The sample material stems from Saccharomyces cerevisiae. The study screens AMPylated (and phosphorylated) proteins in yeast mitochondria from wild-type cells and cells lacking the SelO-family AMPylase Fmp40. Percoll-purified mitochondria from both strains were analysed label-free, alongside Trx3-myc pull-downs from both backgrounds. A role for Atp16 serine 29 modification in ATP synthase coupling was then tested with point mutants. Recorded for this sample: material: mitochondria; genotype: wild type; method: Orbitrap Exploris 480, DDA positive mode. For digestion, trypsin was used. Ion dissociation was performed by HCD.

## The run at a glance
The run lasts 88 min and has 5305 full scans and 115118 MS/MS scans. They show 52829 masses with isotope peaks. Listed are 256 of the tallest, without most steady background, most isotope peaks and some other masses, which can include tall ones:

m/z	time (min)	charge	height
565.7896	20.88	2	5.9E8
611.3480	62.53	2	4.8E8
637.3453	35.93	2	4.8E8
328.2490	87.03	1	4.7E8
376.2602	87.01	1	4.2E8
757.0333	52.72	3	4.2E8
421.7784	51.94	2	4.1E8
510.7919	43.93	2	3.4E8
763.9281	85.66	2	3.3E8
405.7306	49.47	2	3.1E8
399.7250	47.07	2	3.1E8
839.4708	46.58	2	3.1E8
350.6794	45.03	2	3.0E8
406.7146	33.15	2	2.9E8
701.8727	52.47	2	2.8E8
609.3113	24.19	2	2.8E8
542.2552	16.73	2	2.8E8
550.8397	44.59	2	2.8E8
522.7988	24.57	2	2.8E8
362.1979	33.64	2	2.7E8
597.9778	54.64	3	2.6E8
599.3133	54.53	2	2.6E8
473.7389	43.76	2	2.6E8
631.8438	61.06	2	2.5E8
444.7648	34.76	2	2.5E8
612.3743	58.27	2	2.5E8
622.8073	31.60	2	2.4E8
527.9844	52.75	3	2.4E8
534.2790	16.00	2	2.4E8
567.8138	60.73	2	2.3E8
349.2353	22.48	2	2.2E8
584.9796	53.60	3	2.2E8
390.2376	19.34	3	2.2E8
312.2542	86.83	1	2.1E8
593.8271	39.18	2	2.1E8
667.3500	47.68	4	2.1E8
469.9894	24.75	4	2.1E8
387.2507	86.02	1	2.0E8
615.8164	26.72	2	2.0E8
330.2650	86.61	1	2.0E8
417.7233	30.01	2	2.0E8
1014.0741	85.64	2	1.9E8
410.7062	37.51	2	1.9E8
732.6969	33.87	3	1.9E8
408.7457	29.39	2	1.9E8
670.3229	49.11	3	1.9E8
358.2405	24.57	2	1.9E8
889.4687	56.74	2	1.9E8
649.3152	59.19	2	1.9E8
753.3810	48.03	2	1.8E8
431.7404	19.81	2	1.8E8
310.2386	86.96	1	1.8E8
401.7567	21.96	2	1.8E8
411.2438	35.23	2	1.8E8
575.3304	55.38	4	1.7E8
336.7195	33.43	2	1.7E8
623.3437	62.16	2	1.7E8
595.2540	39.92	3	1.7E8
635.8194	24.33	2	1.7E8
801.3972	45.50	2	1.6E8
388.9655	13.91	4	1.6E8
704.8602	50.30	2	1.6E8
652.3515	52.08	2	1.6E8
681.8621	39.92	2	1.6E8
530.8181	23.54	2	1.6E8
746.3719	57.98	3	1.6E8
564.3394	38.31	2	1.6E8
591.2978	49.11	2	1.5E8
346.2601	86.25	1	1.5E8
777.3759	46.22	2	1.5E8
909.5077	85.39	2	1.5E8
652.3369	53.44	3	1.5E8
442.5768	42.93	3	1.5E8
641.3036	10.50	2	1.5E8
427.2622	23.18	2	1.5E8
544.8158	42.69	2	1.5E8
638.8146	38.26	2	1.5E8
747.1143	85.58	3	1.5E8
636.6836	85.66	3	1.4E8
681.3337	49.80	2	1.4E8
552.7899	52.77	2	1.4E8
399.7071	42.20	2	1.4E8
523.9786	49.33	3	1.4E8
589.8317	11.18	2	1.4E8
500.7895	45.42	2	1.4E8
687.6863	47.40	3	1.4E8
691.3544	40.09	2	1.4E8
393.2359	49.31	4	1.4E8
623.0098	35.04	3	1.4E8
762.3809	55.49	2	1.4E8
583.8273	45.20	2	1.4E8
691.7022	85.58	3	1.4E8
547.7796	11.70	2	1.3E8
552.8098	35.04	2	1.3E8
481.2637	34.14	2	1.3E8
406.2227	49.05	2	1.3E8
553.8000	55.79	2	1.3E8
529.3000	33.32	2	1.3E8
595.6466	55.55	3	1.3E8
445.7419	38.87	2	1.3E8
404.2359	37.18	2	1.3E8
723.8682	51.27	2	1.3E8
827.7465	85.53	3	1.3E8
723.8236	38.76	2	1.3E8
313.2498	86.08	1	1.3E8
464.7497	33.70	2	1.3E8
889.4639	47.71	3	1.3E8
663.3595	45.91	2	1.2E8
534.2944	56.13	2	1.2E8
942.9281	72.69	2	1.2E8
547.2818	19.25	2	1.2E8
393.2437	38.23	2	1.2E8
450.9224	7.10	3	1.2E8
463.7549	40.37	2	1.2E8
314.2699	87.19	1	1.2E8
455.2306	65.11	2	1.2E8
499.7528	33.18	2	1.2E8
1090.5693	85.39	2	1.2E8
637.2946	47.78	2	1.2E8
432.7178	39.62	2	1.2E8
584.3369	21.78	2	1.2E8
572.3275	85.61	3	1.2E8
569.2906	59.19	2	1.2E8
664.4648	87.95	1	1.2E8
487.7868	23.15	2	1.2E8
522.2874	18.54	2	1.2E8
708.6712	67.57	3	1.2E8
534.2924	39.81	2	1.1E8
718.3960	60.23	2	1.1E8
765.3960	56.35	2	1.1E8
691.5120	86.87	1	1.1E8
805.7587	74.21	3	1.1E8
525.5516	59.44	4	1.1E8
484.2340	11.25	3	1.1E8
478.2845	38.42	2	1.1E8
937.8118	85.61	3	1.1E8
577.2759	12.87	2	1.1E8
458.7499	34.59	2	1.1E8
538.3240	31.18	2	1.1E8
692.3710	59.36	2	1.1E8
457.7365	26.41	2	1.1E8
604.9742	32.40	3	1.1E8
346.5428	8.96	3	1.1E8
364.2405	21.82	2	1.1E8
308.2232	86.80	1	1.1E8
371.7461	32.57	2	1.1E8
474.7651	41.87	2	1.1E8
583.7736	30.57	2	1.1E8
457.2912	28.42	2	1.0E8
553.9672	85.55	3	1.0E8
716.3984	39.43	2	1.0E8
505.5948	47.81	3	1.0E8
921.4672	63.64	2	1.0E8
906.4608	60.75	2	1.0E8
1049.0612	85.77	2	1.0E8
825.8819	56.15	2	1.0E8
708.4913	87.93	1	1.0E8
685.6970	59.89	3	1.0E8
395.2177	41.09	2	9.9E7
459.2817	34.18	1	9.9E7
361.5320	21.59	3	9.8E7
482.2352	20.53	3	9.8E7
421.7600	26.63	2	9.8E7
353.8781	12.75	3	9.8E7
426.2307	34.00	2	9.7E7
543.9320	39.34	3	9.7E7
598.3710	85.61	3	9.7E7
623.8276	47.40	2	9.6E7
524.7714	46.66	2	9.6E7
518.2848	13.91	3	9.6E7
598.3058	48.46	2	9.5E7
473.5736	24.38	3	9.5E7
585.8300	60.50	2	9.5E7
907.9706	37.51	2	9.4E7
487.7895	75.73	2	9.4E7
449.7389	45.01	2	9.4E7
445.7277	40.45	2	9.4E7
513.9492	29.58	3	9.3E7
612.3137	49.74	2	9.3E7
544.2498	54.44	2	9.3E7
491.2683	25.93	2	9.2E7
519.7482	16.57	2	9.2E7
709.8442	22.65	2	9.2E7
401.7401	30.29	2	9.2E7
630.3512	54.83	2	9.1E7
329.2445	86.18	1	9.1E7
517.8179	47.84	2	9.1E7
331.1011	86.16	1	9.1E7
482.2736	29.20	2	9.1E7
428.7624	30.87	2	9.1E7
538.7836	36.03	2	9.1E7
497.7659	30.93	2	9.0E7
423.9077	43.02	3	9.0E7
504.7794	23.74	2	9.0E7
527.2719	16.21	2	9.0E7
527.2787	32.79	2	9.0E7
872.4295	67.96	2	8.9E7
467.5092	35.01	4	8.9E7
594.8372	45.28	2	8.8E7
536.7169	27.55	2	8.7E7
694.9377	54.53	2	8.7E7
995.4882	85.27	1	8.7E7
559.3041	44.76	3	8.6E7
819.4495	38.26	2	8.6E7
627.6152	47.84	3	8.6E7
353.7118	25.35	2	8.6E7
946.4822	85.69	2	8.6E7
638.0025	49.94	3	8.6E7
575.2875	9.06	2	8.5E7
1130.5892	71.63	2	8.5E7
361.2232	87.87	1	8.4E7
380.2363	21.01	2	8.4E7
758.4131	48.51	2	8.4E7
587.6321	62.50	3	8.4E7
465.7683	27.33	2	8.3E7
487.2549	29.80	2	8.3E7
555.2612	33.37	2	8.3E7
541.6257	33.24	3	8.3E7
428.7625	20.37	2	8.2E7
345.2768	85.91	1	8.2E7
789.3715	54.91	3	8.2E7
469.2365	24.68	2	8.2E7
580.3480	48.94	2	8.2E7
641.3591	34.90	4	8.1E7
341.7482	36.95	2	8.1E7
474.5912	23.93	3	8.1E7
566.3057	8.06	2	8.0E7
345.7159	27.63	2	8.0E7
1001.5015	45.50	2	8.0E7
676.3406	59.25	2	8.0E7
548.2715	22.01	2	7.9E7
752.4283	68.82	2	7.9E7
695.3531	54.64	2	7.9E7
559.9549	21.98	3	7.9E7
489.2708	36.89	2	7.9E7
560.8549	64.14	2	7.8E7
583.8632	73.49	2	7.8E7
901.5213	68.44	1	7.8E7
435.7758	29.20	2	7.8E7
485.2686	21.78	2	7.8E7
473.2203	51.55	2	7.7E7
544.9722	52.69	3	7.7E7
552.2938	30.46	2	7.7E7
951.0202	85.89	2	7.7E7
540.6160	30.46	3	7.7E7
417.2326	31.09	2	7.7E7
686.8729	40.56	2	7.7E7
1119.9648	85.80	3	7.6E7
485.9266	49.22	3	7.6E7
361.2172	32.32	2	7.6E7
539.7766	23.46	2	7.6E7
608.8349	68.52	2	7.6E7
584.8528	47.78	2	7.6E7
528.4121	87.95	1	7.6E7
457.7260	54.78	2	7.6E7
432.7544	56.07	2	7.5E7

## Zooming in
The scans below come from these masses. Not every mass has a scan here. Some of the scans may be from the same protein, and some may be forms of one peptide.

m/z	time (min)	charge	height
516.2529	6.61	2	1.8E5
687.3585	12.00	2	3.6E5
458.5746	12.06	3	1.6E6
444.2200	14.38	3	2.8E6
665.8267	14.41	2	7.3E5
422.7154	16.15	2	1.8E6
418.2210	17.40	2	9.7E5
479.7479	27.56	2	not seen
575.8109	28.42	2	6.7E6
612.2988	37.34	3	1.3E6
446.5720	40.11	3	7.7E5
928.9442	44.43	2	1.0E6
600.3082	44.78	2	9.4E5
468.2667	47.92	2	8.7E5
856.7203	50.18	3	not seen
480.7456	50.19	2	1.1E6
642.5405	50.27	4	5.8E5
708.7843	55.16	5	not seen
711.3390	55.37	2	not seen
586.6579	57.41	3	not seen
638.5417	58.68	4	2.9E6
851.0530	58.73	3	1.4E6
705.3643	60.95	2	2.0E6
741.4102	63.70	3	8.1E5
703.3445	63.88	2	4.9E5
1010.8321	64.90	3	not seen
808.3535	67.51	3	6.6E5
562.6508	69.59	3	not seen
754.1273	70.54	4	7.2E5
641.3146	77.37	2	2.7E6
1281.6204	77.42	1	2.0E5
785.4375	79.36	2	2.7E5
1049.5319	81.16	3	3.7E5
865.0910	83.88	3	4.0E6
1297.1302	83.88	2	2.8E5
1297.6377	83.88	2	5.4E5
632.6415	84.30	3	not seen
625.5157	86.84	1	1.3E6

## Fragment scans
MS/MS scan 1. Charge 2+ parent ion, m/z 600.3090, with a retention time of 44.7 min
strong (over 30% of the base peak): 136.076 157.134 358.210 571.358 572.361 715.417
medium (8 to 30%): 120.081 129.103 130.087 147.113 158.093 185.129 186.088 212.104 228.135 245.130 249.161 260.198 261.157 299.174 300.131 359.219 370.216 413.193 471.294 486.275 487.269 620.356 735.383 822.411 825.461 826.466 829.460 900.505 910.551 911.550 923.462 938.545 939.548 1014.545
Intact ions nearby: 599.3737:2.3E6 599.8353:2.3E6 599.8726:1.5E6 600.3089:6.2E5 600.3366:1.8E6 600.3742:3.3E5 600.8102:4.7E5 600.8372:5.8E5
Proposed sequence: LYTSN[Deamidated]LQGFR (85%); alternatively something unlisted (15%)
Protein: Mitochondrial phosphate carrier protein 2 (PIC2, P40035)
Annotated peaks:
immonium Y 136.08
y8 923.46
a2 249.16
y5 620.36
y7 822.41
y1-NH3 158.09
y6 735.38
immonium F 120.08

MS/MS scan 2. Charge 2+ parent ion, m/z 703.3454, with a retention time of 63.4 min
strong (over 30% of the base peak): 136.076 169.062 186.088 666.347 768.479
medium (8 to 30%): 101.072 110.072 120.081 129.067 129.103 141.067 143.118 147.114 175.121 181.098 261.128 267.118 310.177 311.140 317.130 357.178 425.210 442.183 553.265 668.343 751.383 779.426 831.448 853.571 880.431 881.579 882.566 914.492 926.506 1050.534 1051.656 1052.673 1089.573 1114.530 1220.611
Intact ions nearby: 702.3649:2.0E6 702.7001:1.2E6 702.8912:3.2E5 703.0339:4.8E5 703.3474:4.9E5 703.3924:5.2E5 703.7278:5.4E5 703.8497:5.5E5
Proposed sequence: GQMYFILQDYK (99%)
Protein: Protein TOM71 (TOM71, P38825)
Annotated peaks:
b2 186.09
immonium Y 136.08
y5 666.35
b2-NH3 169.06
y7 926.51
y6 779.43
y2 310.18
y3 425.21
y1-H2O 129.10
immonium F 120.08
y1 147.11
b3 317.13
y8 1089.57
y9 1220.61
immonium Q 101.07
y4 553.27
int. YF 311.14
int. MYF 442.18
int. LQD 357.18

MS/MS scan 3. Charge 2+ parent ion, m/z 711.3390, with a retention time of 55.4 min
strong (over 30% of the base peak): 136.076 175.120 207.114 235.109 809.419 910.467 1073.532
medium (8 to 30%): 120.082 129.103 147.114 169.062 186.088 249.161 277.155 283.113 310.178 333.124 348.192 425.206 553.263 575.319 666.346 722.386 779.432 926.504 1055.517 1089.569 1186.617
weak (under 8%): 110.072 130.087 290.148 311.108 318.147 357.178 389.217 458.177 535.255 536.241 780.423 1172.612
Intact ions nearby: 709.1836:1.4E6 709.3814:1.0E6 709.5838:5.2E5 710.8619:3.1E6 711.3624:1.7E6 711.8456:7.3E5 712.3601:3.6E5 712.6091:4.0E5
Against scan 2, this peptide measures about 15.99 Da heavier. Shared peaks include scan 2's y1, y2, y3, y4, y5, y6, y7 and y8. Moved by the same mass: scan 2's b3 to 333.12.
Proposed sequence: GQM[Oxidation]YFILQDYK (90%)
Protein: Protein TOM71 (TOM71, P38825)
Annotated peaks:
immonium Y 136.08
b2 186.09
y5 666.35
y7 926.50
y2 310.18
y6 779.43
b2-NH3 169.06
y8 1089.57
y3 425.21
immonium F 120.08
y1 147.11
y1-H2O 129.10
b3 333.12
y4 553.26
int. M[Oxidation]YF 458.18
y1-NH3 130.09
y4-H2O 535.26
y9-CH4SO 1172.61
int. LQD 357.18
y4-NH3 536.24

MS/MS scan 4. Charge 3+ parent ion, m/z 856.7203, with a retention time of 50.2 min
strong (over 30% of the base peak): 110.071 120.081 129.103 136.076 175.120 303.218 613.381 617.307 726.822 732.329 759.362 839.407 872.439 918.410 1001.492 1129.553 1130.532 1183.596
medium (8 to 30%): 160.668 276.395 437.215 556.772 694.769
Proposed sequence: KEMEVDPSNM[Oxidation]NFQELANHFDR selected as M+1 (90%)
Protein: Large ribosomal subunit protein mL53 (MRPL44, P19956)
Annotated peaks:
b6 732.33
y6 759.36
y7 872.44
immonium F 120.08
y1 175.12
y9 1129.55
y15 2+ 918.41
y8 1001.49
immonium H 110.07
b5 617.31
y9-NH3 2+ 556.77
y3 437.22

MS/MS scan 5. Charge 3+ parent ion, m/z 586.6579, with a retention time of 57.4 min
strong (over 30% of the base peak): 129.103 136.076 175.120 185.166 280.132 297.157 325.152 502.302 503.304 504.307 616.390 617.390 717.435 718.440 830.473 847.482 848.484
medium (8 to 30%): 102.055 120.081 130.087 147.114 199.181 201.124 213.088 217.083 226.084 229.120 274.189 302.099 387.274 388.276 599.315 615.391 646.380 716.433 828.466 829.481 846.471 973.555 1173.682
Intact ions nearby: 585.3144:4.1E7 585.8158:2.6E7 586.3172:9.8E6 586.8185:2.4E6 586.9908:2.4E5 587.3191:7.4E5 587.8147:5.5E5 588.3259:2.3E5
Proposed sequence: VLDEGATVDVIEELKK (90%)
Protein: tRNA pseudouridine synthase 4 (PUS4, P48567)
Annotated peaks:
a2 185.17
y1-H2O 129.10
y8 973.56
immonium E 102.06
y1-NH3 130.09
y1 147.11
y5 646.38
y10 1173.68

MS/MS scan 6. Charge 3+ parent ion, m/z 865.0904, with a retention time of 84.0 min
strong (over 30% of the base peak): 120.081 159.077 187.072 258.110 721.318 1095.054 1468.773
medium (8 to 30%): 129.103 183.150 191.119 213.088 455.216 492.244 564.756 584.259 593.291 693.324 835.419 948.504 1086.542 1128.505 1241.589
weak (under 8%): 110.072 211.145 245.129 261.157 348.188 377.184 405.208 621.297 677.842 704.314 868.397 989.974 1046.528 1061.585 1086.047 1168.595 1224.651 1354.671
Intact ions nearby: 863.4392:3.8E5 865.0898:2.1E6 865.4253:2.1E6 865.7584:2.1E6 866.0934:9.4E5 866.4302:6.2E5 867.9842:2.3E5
Proposed sequence: DAAFPLEDEHPFYILIETSGSNK (99%)
Protein: D-2-hydroxyglutarate--pyruvate transhydrogenase DLD2 (DLD2, P46681)
Annotated peaks:
b3 258.11
b2 187.07
y19 2+ 1095.05
immonium F 120.08
y13 1468.77
int. PLEDEH 721.32
a2 159.08
y8 835.42
y6 593.29
y9 948.50
y5 492.24
y1-H2O 129.10
int. PL-CO 183.15
int. PLED 455.22
y19-NH3 2+ 1086.54
int. PLEDE 584.26
immonium H 110.07
y10 1061.59
y2 261.16
int. PL 211.15
y11 1224.65
y18 2+ 1046.53
y4 405.21
y19-H2O 2+ 1086.05
y17 2+ 989.97
y3 348.19
int. FP 245.13

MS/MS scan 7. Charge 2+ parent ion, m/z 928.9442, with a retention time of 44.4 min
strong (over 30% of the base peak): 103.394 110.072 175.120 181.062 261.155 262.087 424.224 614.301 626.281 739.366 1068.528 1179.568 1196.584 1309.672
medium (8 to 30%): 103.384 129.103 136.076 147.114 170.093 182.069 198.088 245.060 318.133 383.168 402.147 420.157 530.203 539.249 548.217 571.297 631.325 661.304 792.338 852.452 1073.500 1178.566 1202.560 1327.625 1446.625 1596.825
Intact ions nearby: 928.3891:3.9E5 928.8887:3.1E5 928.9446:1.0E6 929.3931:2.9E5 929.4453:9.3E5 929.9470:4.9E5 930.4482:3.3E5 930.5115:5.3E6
Proposed sequence: NM[Oxidation]GTQIQSEIISDYNK (99%)
Protein: Large ribosomal subunit protein mL53 (MRPL44, P19956)
Annotated peaks:
y5 626.28
b2 262.09
y6 739.37
y10 1196.58
y9 1068.53
y11 1309.67
y3 424.22
y2 261.16
y10-NH3 1179.57
b4 420.16
y7 852.45
b5 548.22
y1-H2O 129.10
b2-CH4SO 198.09
immonium Y 136.08
y4 539.25
y10-H2O 1178.57
y1 147.11
b6 661.30
b4-H2O 402.15
b2-NH3 245.06
b5-H2O 530.20

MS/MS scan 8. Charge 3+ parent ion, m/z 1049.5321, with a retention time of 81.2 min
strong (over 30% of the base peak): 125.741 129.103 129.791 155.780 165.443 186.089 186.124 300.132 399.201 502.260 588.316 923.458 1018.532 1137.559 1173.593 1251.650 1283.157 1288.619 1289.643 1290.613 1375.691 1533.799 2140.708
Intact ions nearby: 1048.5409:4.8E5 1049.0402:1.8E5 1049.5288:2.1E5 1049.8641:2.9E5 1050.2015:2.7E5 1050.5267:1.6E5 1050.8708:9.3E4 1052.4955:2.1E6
Proposed sequence: no reliable match

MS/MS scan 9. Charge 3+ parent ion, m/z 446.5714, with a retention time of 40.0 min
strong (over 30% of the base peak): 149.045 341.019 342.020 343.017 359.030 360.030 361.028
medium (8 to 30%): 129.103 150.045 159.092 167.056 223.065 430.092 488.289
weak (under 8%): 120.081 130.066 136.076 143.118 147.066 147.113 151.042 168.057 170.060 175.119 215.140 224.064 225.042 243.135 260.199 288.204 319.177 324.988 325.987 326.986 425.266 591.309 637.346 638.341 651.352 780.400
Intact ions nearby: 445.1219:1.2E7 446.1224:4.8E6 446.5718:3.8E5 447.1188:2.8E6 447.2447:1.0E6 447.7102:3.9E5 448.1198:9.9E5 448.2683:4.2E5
Proposed sequence: GIWSTGVPDHIR (90%)
Protein: Mitochondrial COX1 translation regulator PET309 (PET309, P32522)
Annotated peaks:
immonium W 159.09
y5 637.35
a2 143.12
y2 288.20
y1 175.12
y5 2+ 319.18
y3 425.27

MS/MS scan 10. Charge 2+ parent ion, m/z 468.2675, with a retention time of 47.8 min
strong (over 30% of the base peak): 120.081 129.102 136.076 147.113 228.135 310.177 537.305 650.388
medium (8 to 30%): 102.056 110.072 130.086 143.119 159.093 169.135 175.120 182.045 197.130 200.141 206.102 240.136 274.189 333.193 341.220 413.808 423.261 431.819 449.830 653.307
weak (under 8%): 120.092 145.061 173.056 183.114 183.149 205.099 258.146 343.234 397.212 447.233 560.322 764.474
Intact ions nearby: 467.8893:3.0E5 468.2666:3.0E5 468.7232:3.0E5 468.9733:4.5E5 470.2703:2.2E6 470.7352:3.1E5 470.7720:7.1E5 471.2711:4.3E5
Proposed sequence: DGIINLYK (99%)
Protein: Mitochondrial COX1 translation regulator PET309 (PET309, P32522)
Annotated peaks:
y5 650.39
y1 147.11
y2 310.18
y4 537.31
immonium Y 136.08
y1-H2O 129.10
int. IIN 341.22
y1-NH3 130.09
y3 423.26
b2 173.06
a3 258.15
a2 145.06

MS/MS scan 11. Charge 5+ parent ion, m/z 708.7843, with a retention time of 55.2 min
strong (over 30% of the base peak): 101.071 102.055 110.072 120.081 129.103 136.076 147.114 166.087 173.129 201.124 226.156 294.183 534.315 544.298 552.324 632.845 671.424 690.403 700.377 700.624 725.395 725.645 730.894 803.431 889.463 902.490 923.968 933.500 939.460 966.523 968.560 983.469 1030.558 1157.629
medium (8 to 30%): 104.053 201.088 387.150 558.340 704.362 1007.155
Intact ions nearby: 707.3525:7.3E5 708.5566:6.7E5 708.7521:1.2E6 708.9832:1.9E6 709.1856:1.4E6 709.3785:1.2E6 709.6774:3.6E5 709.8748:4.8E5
Proposed sequence: LSEAELVGDSPKPVVGAIGYGHVGDGNLHLNVAVR (60%); alternatively something unlisted (40%)
Protein: D-2-hydroxyglutarate--pyruvate transhydrogenase DLD2 (DLD2, P46681), if the peptide is right
Annotated peaks:
immonium H 110.07
y17 2+ 889.46
immonium Y 136.08
a2 173.13
y28 3+ 933.50
b2 201.12
y6 671.42
b10-H2O 983.47
immonium E 102.06
y12 2+ 632.85
y29 3+ 966.52
y23 2+ 1157.63
y5 558.34

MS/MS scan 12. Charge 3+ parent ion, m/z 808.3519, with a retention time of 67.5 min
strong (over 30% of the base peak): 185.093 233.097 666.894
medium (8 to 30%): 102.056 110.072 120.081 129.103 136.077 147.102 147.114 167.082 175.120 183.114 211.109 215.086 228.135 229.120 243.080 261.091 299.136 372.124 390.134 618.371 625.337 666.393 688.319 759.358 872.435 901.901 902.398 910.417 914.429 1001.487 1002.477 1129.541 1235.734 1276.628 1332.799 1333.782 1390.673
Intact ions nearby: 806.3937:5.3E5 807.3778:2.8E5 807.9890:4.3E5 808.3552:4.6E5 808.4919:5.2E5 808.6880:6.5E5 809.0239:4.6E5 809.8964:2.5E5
Proposed sequence: EMEVDPSNMNFQELANHFDR (99%)
Protein: Large ribosomal subunit protein mL53 (MRPL44, P19956)
Annotated peaks:
a2 233.10
int. PS 185.09
y15 2+ 910.42
a1 102.06
b2-H2O 243.08
immonium F 120.08
b3-H2O 372.12
b2 261.09
int. PS-H2O 167.08
y1 175.12
y9 1129.54
y8 1001.49
y6 759.36
y5 688.32
y11 1390.67
y7 872.44
y15-NH3 2+ iso1 902.40
y10 1276.63
b3 390.13
immonium H 110.07
int. PSN 299.14
y15-NH3 2+ 901.90
int. EV-H2O 211.11
int. EV 229.12

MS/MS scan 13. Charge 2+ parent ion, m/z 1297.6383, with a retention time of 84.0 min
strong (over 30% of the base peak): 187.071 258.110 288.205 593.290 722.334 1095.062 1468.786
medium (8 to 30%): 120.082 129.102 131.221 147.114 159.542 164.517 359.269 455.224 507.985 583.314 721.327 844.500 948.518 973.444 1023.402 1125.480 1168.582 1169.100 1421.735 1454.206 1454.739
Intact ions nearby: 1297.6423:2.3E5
Proposed sequence: DAAFPLEDEHPFYILIETSGSNK selected as M+1 (90%)
Protein: D-2-hydroxyglutarate--pyruvate transhydrogenase DLD2 (DLD2, P46681)
Annotated peaks:
b3 258.11
y13 1468.79
y7 722.33
y19 2+ 1095.06
y6 593.29
b2 187.07
y20 2+ 1168.58
y1-H2O 129.10
b10 1125.48
immonium F 120.08
y9 948.52
y1 147.11

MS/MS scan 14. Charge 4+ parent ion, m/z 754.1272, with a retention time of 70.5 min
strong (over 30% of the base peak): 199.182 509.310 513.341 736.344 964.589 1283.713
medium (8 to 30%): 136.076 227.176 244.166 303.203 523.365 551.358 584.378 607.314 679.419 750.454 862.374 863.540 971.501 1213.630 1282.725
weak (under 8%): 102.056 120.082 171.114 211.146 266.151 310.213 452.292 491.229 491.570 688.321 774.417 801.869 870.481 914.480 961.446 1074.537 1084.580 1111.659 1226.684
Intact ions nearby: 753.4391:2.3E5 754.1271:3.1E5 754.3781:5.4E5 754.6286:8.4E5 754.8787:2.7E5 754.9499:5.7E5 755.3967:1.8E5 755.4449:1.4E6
Proposed sequence: YGSLHGSVLGLEVVMPN[Deamidated]GQIVNSMHSMR (80%); alternatively something unlisted (20%)
Protein: D-2-hydroxyglutarate--pyruvate transhydrogenase DLD2 (DLD2, P46681), if the peptide is right
Annotated peaks:
y13 2+ 736.34
b10 971.50
b12 2+ 607.31
b12 1213.63
immonium Y 136.08
y7 862.37
y8 961.45
y14 2+ 801.87
b9 914.48
y13 3+ 491.23
y9 1074.54
immonium E 102.06
b11 1084.58

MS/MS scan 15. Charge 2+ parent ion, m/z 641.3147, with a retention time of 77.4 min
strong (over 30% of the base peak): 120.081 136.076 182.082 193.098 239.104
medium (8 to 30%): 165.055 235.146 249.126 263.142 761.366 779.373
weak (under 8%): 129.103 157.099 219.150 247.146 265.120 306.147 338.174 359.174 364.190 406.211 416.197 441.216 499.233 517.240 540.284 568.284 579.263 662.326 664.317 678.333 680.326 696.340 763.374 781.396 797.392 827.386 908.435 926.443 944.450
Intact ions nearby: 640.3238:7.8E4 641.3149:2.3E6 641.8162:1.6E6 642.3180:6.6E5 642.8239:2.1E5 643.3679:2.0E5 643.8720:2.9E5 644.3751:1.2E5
Proposed sequence: VYTGFGATFVGY (99%)
Protein: Mitochondrial phosphate carrier protein 2 (PIC2, P40035)
Annotated peaks:
y1 182.08
immonium Y 136.08
y2 239.10
immonium F 120.08
a2 235.15
b8-H2O 779.37
int. TF 249.13
b2 263.14
b9-H2O 926.44
int. VG 157.10
int. FV-CO 219.15
y3 338.17
int. FV 247.15
int. VG-CO 129.10
int. TGF 306.15
b7-H2O 678.33
b7 696.34
int. YT 265.12
a5 540.28
b3 364.19
b8 797.39
b5 568.28
b9 944.45

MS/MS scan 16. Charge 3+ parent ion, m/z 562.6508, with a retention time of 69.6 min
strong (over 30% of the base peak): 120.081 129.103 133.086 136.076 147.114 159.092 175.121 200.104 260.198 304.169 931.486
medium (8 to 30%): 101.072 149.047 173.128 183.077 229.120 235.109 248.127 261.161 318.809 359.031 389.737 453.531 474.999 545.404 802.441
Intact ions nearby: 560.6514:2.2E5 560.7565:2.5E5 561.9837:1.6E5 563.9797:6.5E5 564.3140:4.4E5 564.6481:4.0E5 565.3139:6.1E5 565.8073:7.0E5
Proposed sequence: unknown

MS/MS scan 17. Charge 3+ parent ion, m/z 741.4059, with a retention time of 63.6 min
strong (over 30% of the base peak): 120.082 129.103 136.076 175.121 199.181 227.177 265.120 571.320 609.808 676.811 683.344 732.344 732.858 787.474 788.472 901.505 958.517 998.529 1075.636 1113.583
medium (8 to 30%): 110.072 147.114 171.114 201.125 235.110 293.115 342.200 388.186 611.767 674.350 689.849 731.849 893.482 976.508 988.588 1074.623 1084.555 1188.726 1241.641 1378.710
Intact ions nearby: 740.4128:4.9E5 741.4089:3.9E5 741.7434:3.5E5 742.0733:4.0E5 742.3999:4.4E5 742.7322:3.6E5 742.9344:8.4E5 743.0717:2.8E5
Proposed sequence: LLYDIILHQHELYPEVAR (90%)
Protein: Mitochondrial translation factor ATP22 (ATP22, P50273)
Annotated peaks:
a2 199.18
immonium Y 136.08
y16 2+ 998.53
b2 227.18
y9 1113.58
y5 571.32
y1 175.12
y8-H2O 958.52
y11 2+ 689.85
immonium H 110.07
y10 1241.64
y11 1378.71
y8 976.51

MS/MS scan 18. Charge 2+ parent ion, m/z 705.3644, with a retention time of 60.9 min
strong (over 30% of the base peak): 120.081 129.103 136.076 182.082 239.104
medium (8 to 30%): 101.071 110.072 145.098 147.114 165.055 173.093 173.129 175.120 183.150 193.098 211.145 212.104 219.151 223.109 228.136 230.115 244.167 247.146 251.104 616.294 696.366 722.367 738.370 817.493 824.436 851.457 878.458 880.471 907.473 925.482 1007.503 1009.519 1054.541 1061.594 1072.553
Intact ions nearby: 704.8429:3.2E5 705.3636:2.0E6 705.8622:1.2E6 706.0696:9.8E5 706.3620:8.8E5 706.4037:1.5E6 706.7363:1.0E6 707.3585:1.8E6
Compared with scan 15, this peptide measures about 128.10 Da heavier. The peaks in common include scan 15's y1 and y2. Shifted by that mass: that scan's b7 to 824.44 (b8 here), b8 to 925.48 (b9 here), b9 to 1072.55 (b10 here).
Proposed sequence: KVYTGFGATFVGY (99%)
Protein: Mitochondrial phosphate carrier protein 2 (PIC2, P40035)
Annotated peaks:
immonium F 120.08
immonium Y 136.08
y2 239.10
y1 182.08
b9-H2O 907.47
b10 1072.55
b9 925.48
int. GAT 230.12
int. AT-CO 145.10
int. AT 173.09
int. FV-CO 219.15
b8 824.44
int. FV 247.15
b10-H2O 1054.54
b2-NH3 211.15
int. GAT-H2O 212.10

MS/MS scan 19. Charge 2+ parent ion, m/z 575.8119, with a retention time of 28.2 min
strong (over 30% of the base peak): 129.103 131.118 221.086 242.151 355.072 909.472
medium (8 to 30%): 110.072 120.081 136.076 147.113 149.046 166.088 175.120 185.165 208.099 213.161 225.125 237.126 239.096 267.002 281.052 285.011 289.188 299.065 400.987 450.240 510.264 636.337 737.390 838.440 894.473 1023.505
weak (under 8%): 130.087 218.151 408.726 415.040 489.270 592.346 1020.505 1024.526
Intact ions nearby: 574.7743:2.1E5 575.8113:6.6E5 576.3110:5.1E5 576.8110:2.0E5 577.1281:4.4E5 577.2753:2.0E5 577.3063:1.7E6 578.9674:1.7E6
Proposed sequence: LQATTFAEAAK (99%)
Protein: Protein TOM71 (TOM71, P38825)
Annotated peaks:
y1-H2O 129.10
y9 909.47
b2 242.15
immonium F 120.08
b2-NH3 225.13
y8 838.44
y1 147.11
y10-H2O 2+ 510.26
y7 737.39
y6 636.34
y3 289.19
y5 489.27
y1-NH3 130.09
y10-NH3 1020.51
y2 218.15

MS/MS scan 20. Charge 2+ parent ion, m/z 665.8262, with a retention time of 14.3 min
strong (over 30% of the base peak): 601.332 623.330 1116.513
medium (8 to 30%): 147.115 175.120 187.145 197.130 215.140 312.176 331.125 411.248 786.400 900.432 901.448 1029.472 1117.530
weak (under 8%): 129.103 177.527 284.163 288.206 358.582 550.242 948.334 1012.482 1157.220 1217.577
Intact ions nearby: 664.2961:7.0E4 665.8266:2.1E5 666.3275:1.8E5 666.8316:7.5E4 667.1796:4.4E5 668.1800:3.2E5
Proposed sequence: LTSENYPDVHR (99%)
Protein: D-2-hydroxyglutarate--pyruvate transhydrogenase DLD2 (DLD2, P46681)
Annotated peaks:
y5 623.33
y9 1116.51
y1 175.12
y7 900.43
y3 411.25
a2 187.15
y6 786.40
y2 312.18
int. SEN 331.13
b2-H2O 197.13
y8 1029.47
b2 215.14
y10 1217.58
b3-H2O 284.16
y9-NH3 2+ 550.24

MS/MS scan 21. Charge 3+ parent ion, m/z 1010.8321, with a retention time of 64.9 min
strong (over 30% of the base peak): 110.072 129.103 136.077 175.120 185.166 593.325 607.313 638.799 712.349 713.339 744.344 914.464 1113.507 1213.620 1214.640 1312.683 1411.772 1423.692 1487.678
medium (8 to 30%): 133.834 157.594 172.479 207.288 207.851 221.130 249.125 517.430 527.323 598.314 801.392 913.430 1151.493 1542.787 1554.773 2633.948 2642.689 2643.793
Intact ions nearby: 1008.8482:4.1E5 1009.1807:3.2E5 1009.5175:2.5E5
Proposed sequence: YGSLHGSVLGLEVVMPN[Deamidated]GQIVNSM[Oxidation]HSMR selected as M+1 (45%); alternatively YGSLHGSVLGLEVVMPNGQIVN[Deamidated]SM[Oxidation]HSMR selected as M+1 (30%); alternatively YGSLHGSVLGLEVVMPNGQ[Deamidated]IVNSM[Oxidation]HSMR selected as M+1 (10%)
Protein: D-2-hydroxyglutarate--pyruvate transhydrogenase DLD2 (DLD2, P46681)
Annotated peaks for the leading candidate:
b12 2+ 607.31
b12 1213.62
y13 2+ 744.34
y13 1487.68
b13 1312.68
b14 1411.77
immonium Y 136.08
b9 914.46
immonium H 110.07
y1 175.12
b8 801.39
b15 1542.79
b12-H2O 2+ 598.31
y8-CH4SO 913.43

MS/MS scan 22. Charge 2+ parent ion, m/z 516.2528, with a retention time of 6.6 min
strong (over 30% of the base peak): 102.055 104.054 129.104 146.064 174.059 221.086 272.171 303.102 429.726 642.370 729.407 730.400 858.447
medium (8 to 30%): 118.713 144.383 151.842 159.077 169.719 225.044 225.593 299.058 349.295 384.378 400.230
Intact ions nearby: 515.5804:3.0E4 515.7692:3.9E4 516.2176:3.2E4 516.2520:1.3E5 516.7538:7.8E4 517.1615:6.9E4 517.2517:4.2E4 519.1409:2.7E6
Proposed sequence: [Acetyl]-MESNKQPR (99%)
Protein: Mitochondrial phosphate carrier protein 2 (PIC2, P40035)
Annotated peaks:
y6 729.41
y7 858.45
a1 146.06
y2 272.17
immonium E 102.06
b1 174.06
b2 303.10
immonium M 104.05
y5 642.37
y7 2+ 429.73
y3 400.23

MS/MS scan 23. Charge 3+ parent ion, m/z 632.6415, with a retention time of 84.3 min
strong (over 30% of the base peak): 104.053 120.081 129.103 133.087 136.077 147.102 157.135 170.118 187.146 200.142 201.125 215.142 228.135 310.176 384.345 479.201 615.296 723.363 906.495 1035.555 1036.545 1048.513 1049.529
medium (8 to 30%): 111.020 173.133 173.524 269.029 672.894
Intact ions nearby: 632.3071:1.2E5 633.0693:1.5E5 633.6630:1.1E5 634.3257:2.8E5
Proposed sequence: no reliable match

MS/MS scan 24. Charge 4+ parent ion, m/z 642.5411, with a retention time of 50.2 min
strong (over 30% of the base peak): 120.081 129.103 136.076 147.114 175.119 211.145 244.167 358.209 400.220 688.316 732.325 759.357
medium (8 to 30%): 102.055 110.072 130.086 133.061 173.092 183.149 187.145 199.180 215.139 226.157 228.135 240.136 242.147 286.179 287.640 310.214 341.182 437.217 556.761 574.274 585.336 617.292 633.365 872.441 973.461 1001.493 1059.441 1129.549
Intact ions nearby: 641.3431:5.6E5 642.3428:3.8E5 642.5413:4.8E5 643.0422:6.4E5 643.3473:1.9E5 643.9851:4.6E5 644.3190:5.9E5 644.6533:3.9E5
Compared with scan 12, this peptide measures about 144.10 Da heavier. Shared peaks include that scan's y1, y5, y6, y7, y8 and y9.
Proposed sequence: KEMEVDPSNM[Oxidation]NFQELANHFDR (99%)
Protein: Large ribosomal subunit protein mL53 (MRPL44, P19956)
Annotated peaks:
b6 732.33
immonium F 120.08
y1 175.12
y6 759.36
y5 688.32
y3 437.22
immonium H 110.07
y7 872.44
y8 1001.49
y9-NH3 2+ 556.76
y4 574.27
y9 1129.55
y4 2+ 287.64
b5 617.29
b2-H2O 240.14
immonium E 102.06

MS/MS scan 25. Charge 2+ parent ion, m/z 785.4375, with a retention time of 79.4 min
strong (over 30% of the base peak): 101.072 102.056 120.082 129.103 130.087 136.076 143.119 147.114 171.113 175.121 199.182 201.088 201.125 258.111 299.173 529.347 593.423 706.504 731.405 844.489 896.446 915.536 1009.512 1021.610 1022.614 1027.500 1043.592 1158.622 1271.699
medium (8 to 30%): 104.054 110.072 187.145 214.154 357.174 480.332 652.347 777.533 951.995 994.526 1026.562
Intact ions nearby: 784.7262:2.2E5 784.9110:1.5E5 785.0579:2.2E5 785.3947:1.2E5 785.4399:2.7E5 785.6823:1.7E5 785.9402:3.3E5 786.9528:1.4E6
Proposed sequence: GIQLDQAISDIIQR (99%)
Protein: Mitochondrial COX1 translation regulator PET309 (PET309, P32522)
Annotated peaks:
y10 1158.62
y6 731.41
immonium Q 101.07
b3 299.17
y8 915.54
a2 143.12
y7 844.49
y9 1043.59
y11 1271.70
y1 175.12
b2 171.11
y4 529.35
y9-NH3 1026.56

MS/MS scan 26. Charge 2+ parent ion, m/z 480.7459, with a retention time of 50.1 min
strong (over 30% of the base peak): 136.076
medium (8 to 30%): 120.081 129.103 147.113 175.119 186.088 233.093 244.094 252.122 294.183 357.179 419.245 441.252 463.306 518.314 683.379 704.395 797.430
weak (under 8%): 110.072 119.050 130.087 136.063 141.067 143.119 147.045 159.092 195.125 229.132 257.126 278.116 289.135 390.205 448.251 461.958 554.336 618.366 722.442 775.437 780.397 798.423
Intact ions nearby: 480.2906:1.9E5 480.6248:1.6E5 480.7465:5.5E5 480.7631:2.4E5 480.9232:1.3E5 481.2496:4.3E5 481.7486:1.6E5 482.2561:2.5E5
Proposed sequence: YNELFFK (99%)
Protein: Mitochondrial COX1 translation regulator PET309 (PET309, P32522)
Annotated peaks:
immonium Y 136.08
immonium F 120.08
y1 147.11
y1-H2O 129.10
y2 294.18
y6 797.43
y3 441.25
int. NEL 357.18
y5 683.38
int. NE 244.09
y6-NH3 780.40
y1-NH3 130.09
y4 554.34
b2 278.12
int. ELF 390.21

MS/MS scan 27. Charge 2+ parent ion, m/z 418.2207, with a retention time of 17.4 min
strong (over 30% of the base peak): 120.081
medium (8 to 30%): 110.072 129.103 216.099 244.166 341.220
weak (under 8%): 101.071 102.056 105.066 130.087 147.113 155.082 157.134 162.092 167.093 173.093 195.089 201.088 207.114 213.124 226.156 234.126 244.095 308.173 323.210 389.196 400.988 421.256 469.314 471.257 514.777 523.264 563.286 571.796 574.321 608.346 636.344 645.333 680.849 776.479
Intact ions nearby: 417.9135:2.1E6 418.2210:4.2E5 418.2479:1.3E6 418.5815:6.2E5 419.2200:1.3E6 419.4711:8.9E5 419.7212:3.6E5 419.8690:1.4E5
Proposed sequence: NFNEAIK (90%)
Protein: Protein TOM71 (TOM71, P38825)
Annotated peaks:
immonium F 120.08
y1-H2O 129.10
int. NE-CO 216.10
y1 147.11
int. EA-CO 173.09
y1-NH3 130.09
immonium E 102.06
a2 234.13
y5 574.32
int. EA 201.09
int. NE 244.10

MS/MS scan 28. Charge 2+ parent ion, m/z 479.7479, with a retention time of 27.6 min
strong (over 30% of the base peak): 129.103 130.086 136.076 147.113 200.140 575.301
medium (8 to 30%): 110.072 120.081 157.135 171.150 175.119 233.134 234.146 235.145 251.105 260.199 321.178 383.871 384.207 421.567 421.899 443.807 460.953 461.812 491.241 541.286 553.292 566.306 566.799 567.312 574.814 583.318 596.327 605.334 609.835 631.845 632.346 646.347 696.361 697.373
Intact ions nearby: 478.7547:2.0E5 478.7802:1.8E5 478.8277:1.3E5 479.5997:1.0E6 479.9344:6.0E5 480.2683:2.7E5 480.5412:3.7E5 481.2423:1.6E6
Proposed sequence: VYEFVSSK (99%)
Protein: D-2-hydroxyglutarate--pyruvate transhydrogenase DLD2 (DLD2, P46681)
Annotated peaks:
immonium Y 136.08
y1-H2O 129.10
y1 147.11
y1-NH3 130.09
y6 696.36
a2 235.15
immonium F 120.08
y5 567.31
y3 321.18
y2 234.15

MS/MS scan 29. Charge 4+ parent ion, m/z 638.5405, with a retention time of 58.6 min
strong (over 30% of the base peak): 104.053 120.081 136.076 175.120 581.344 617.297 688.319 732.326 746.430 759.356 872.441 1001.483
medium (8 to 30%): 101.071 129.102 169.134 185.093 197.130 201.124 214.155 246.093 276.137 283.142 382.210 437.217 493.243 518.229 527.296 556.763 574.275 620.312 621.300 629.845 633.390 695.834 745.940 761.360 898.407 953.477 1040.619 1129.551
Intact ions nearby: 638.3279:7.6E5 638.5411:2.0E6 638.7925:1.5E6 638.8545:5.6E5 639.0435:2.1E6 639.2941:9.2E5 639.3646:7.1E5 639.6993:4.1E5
Relative to scan 24, this peptide measures about 16.00 Da lighter. The peaks in common include that scan's y1, y3, y4, y5, y6, y7, y8 and y9.
Proposed sequence: KEMEVDPSNMNFQELANHFDR (99%)
Protein: Large ribosomal subunit protein mL53 (MRPL44, P19956)
Annotated peaks:
b6 732.33
y6 759.36
immonium F 120.08
y8 1001.48
y1 175.12
y7 872.44
immonium M 104.05
y5 688.32
b5 617.30
y9-NH3 2+ 556.76
y4 574.28
y3 437.22
y11 2+ 695.83
immonium Q 101.07
b4 518.23
y9 1129.55
int. NM 246.09
int. FQ 276.14
int. PS 185.09
b8-H2O 898.41

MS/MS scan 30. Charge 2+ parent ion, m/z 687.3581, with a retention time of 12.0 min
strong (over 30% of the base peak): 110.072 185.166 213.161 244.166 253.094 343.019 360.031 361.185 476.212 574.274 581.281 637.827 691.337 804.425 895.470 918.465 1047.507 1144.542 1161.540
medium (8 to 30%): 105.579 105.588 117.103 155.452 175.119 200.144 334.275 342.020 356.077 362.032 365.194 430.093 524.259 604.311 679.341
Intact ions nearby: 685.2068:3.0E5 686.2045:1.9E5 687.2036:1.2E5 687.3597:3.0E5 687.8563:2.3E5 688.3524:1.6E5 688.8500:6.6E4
Proposed sequence: VLNENLSKDEGR (99%)
Protein: Protein TOM71 (TOM71, P38825)
Annotated peaks:
y6 691.34
y10 1161.54
a2 185.17
y7 804.43
y10 2+ 581.28
y8 918.47
y3 361.19
y11 2+ 637.83
y9 1047.51
b2 213.16
y10-NH3 1144.54
y4 476.21
y5 604.31
y9 2+ 524.26
y1 175.12

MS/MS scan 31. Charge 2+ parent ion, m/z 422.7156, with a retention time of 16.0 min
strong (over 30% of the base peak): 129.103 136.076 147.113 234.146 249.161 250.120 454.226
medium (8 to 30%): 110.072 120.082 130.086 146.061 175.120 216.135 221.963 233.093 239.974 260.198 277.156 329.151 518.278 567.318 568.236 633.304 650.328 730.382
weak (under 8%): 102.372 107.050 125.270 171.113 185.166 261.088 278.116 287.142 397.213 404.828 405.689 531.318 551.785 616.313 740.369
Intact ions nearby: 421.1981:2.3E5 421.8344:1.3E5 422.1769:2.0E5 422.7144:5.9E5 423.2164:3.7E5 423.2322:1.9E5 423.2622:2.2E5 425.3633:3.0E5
Proposed sequence: NYIGYSK (99%)
Protein: D-2-hydroxyglutarate--pyruvate transhydrogenase DLD2 (DLD2, P46681)
Annotated peaks:
immonium Y 136.08
y1 147.11
y1-H2O 129.10
a2 250.12
int. YI-CO 249.16
y2 234.15
y5 567.32
y1-NH3 130.09
y2-H2O 216.14
int. YI 277.16
y6 730.38
b2 278.12
y3 397.21
int. IG 171.11
b2-NH3 261.09

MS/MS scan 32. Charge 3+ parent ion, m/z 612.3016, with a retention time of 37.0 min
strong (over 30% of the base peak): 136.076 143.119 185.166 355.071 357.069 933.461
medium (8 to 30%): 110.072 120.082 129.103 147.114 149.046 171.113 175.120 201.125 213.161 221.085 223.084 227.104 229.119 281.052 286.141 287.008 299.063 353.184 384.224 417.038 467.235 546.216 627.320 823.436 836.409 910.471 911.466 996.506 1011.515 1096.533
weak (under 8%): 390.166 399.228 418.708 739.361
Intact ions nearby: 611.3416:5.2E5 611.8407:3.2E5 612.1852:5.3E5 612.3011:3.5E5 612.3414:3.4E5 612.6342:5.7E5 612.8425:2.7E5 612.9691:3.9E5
Proposed sequence: AVDLNPEYPPTYYHR (99%)
Protein: Protein TOM71 (TOM71, P38825)
Annotated peaks:
y7 933.46
a2 143.12
immonium Y 136.08
b3 286.14
y6 836.41
y7 2+ 467.24
b2 171.11
y1 175.12
b10 1096.53
immonium H 110.07
int. PEY 390.17
b4 399.23
y6 2+ 418.71
b7 739.36

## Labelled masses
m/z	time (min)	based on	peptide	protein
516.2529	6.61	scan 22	[Acetyl]-MESNKQPR	PIC2
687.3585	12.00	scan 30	VLNENLSKDEGR	TOM71
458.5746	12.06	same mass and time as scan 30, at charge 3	VLNENLSKDEGR	TOM71
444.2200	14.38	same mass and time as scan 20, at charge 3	LTSENYPDVHR	DLD2
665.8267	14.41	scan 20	LTSENYPDVHR	DLD2
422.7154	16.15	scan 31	NYIGYSK	DLD2
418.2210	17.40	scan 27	NFNEAIK	TOM71
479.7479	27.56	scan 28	VYEFVSSK	DLD2
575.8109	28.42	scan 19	LQATTFAEAAK	TOM71
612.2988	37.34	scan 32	AVDLNPEYPPTYYHR	TOM71
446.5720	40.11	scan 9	GIWSTGVPDHIR	PET309
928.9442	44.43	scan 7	NM[Oxidation]GTQIQSEIISDYNK	MRPL44
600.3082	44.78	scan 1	LYTSN[Deamidated]LQGFR	PIC2
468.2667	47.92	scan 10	DGIINLYK	PET309
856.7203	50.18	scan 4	KEMEVDPSNM[Oxidation]NFQELANHFDR selected as M+1	MRPL44
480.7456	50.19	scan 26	YNELFFK	PET309
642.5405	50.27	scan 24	KEMEVDPSNM[Oxidation]NFQELANHFDR	MRPL44
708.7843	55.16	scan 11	LSEAELVGDSPKPVVGAIGYGHVGDGNLHLNVAVR (uncertain)	DLD2, if the peptide is right
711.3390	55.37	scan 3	GQM[Oxidation]YFILQDYK	TOM71
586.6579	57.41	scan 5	VLDEGATVDVIEELKK	PUS4
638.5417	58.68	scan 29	KEMEVDPSNMNFQELANHFDR	MRPL44
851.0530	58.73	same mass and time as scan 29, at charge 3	KEMEVDPSNMNFQELANHFDR	MRPL44
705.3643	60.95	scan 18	KVYTGFGATFVGY	PIC2
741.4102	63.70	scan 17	LLYDIILHQHELYPEVAR	ATP22
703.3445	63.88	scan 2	GQMYFILQDYK	TOM71
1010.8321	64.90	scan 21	YGSLHGSVLGLEVVMPN[Deamidated]GQIVNSM[Oxidation]HSMR selected as M+1 (uncertain)	DLD2
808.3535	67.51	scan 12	EMEVDPSNMNFQELANHFDR	MRPL44
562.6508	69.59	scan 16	not assigned	-
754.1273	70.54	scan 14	YGSLHGSVLGLEVVMPN[Deamidated]GQIVNSMHSMR (uncertain)	DLD2, if the peptide is right
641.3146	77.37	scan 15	VYTGFGATFVGY	PIC2
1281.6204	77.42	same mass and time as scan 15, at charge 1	VYTGFGATFVGY	PIC2
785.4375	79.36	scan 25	GIQLDQAISDIIQR	PET309
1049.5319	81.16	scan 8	not assigned	-
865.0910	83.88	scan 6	DAAFPLEDEHPFYILIETSGSNK	DLD2
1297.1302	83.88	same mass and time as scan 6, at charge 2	DAAFPLEDEHPFYILIETSGSNK	DLD2
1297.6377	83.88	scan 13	DAAFPLEDEHPFYILIETSGSNK selected as M+1	DLD2
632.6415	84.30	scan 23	not assigned	-
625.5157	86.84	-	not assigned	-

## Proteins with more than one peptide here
- Scans 1, 15, 18 and 22: 4 peptides of Mitochondrial phosphate carrier protein 2 (PIC2, P40035). These scans cover residues 1-8, 52-61 and 71-83 of its 300 residues.
- Scans 2, 3, 19, 27, 30 and 32: 5 peptides of Protein TOM71 (TOM71, P38825). These scans cover residues 142-148, 247-258, 404-429 and 601-611 of its 639 residues.
- Scans 4, 7, 12, 24 and 29: 3 peptides of Large ribosomal subunit protein mL53 (MRPL44, P19956). These scans cover residues 36-51 and 64-84 of its 98 residues.
- Scans 6, 13, 20, 21, 28 and 31: 5 peptides of D-2-hydroxyglutarate--pyruvate transhydrogenase DLD2 (DLD2, P46681). These scans cover residues 44-54, 218-245, 329-351, 474-481 and 497-503 of its 530 residues. Scans 11 and 14 may belong here too.
- Scans 9, 10, 25 and 26: 4 peptides of Mitochondrial COX1 translation regulator PET309 (PET309, P32522). These scans cover residues 17-28, 141-154, 614-621 and 707-713 of its 965 residues.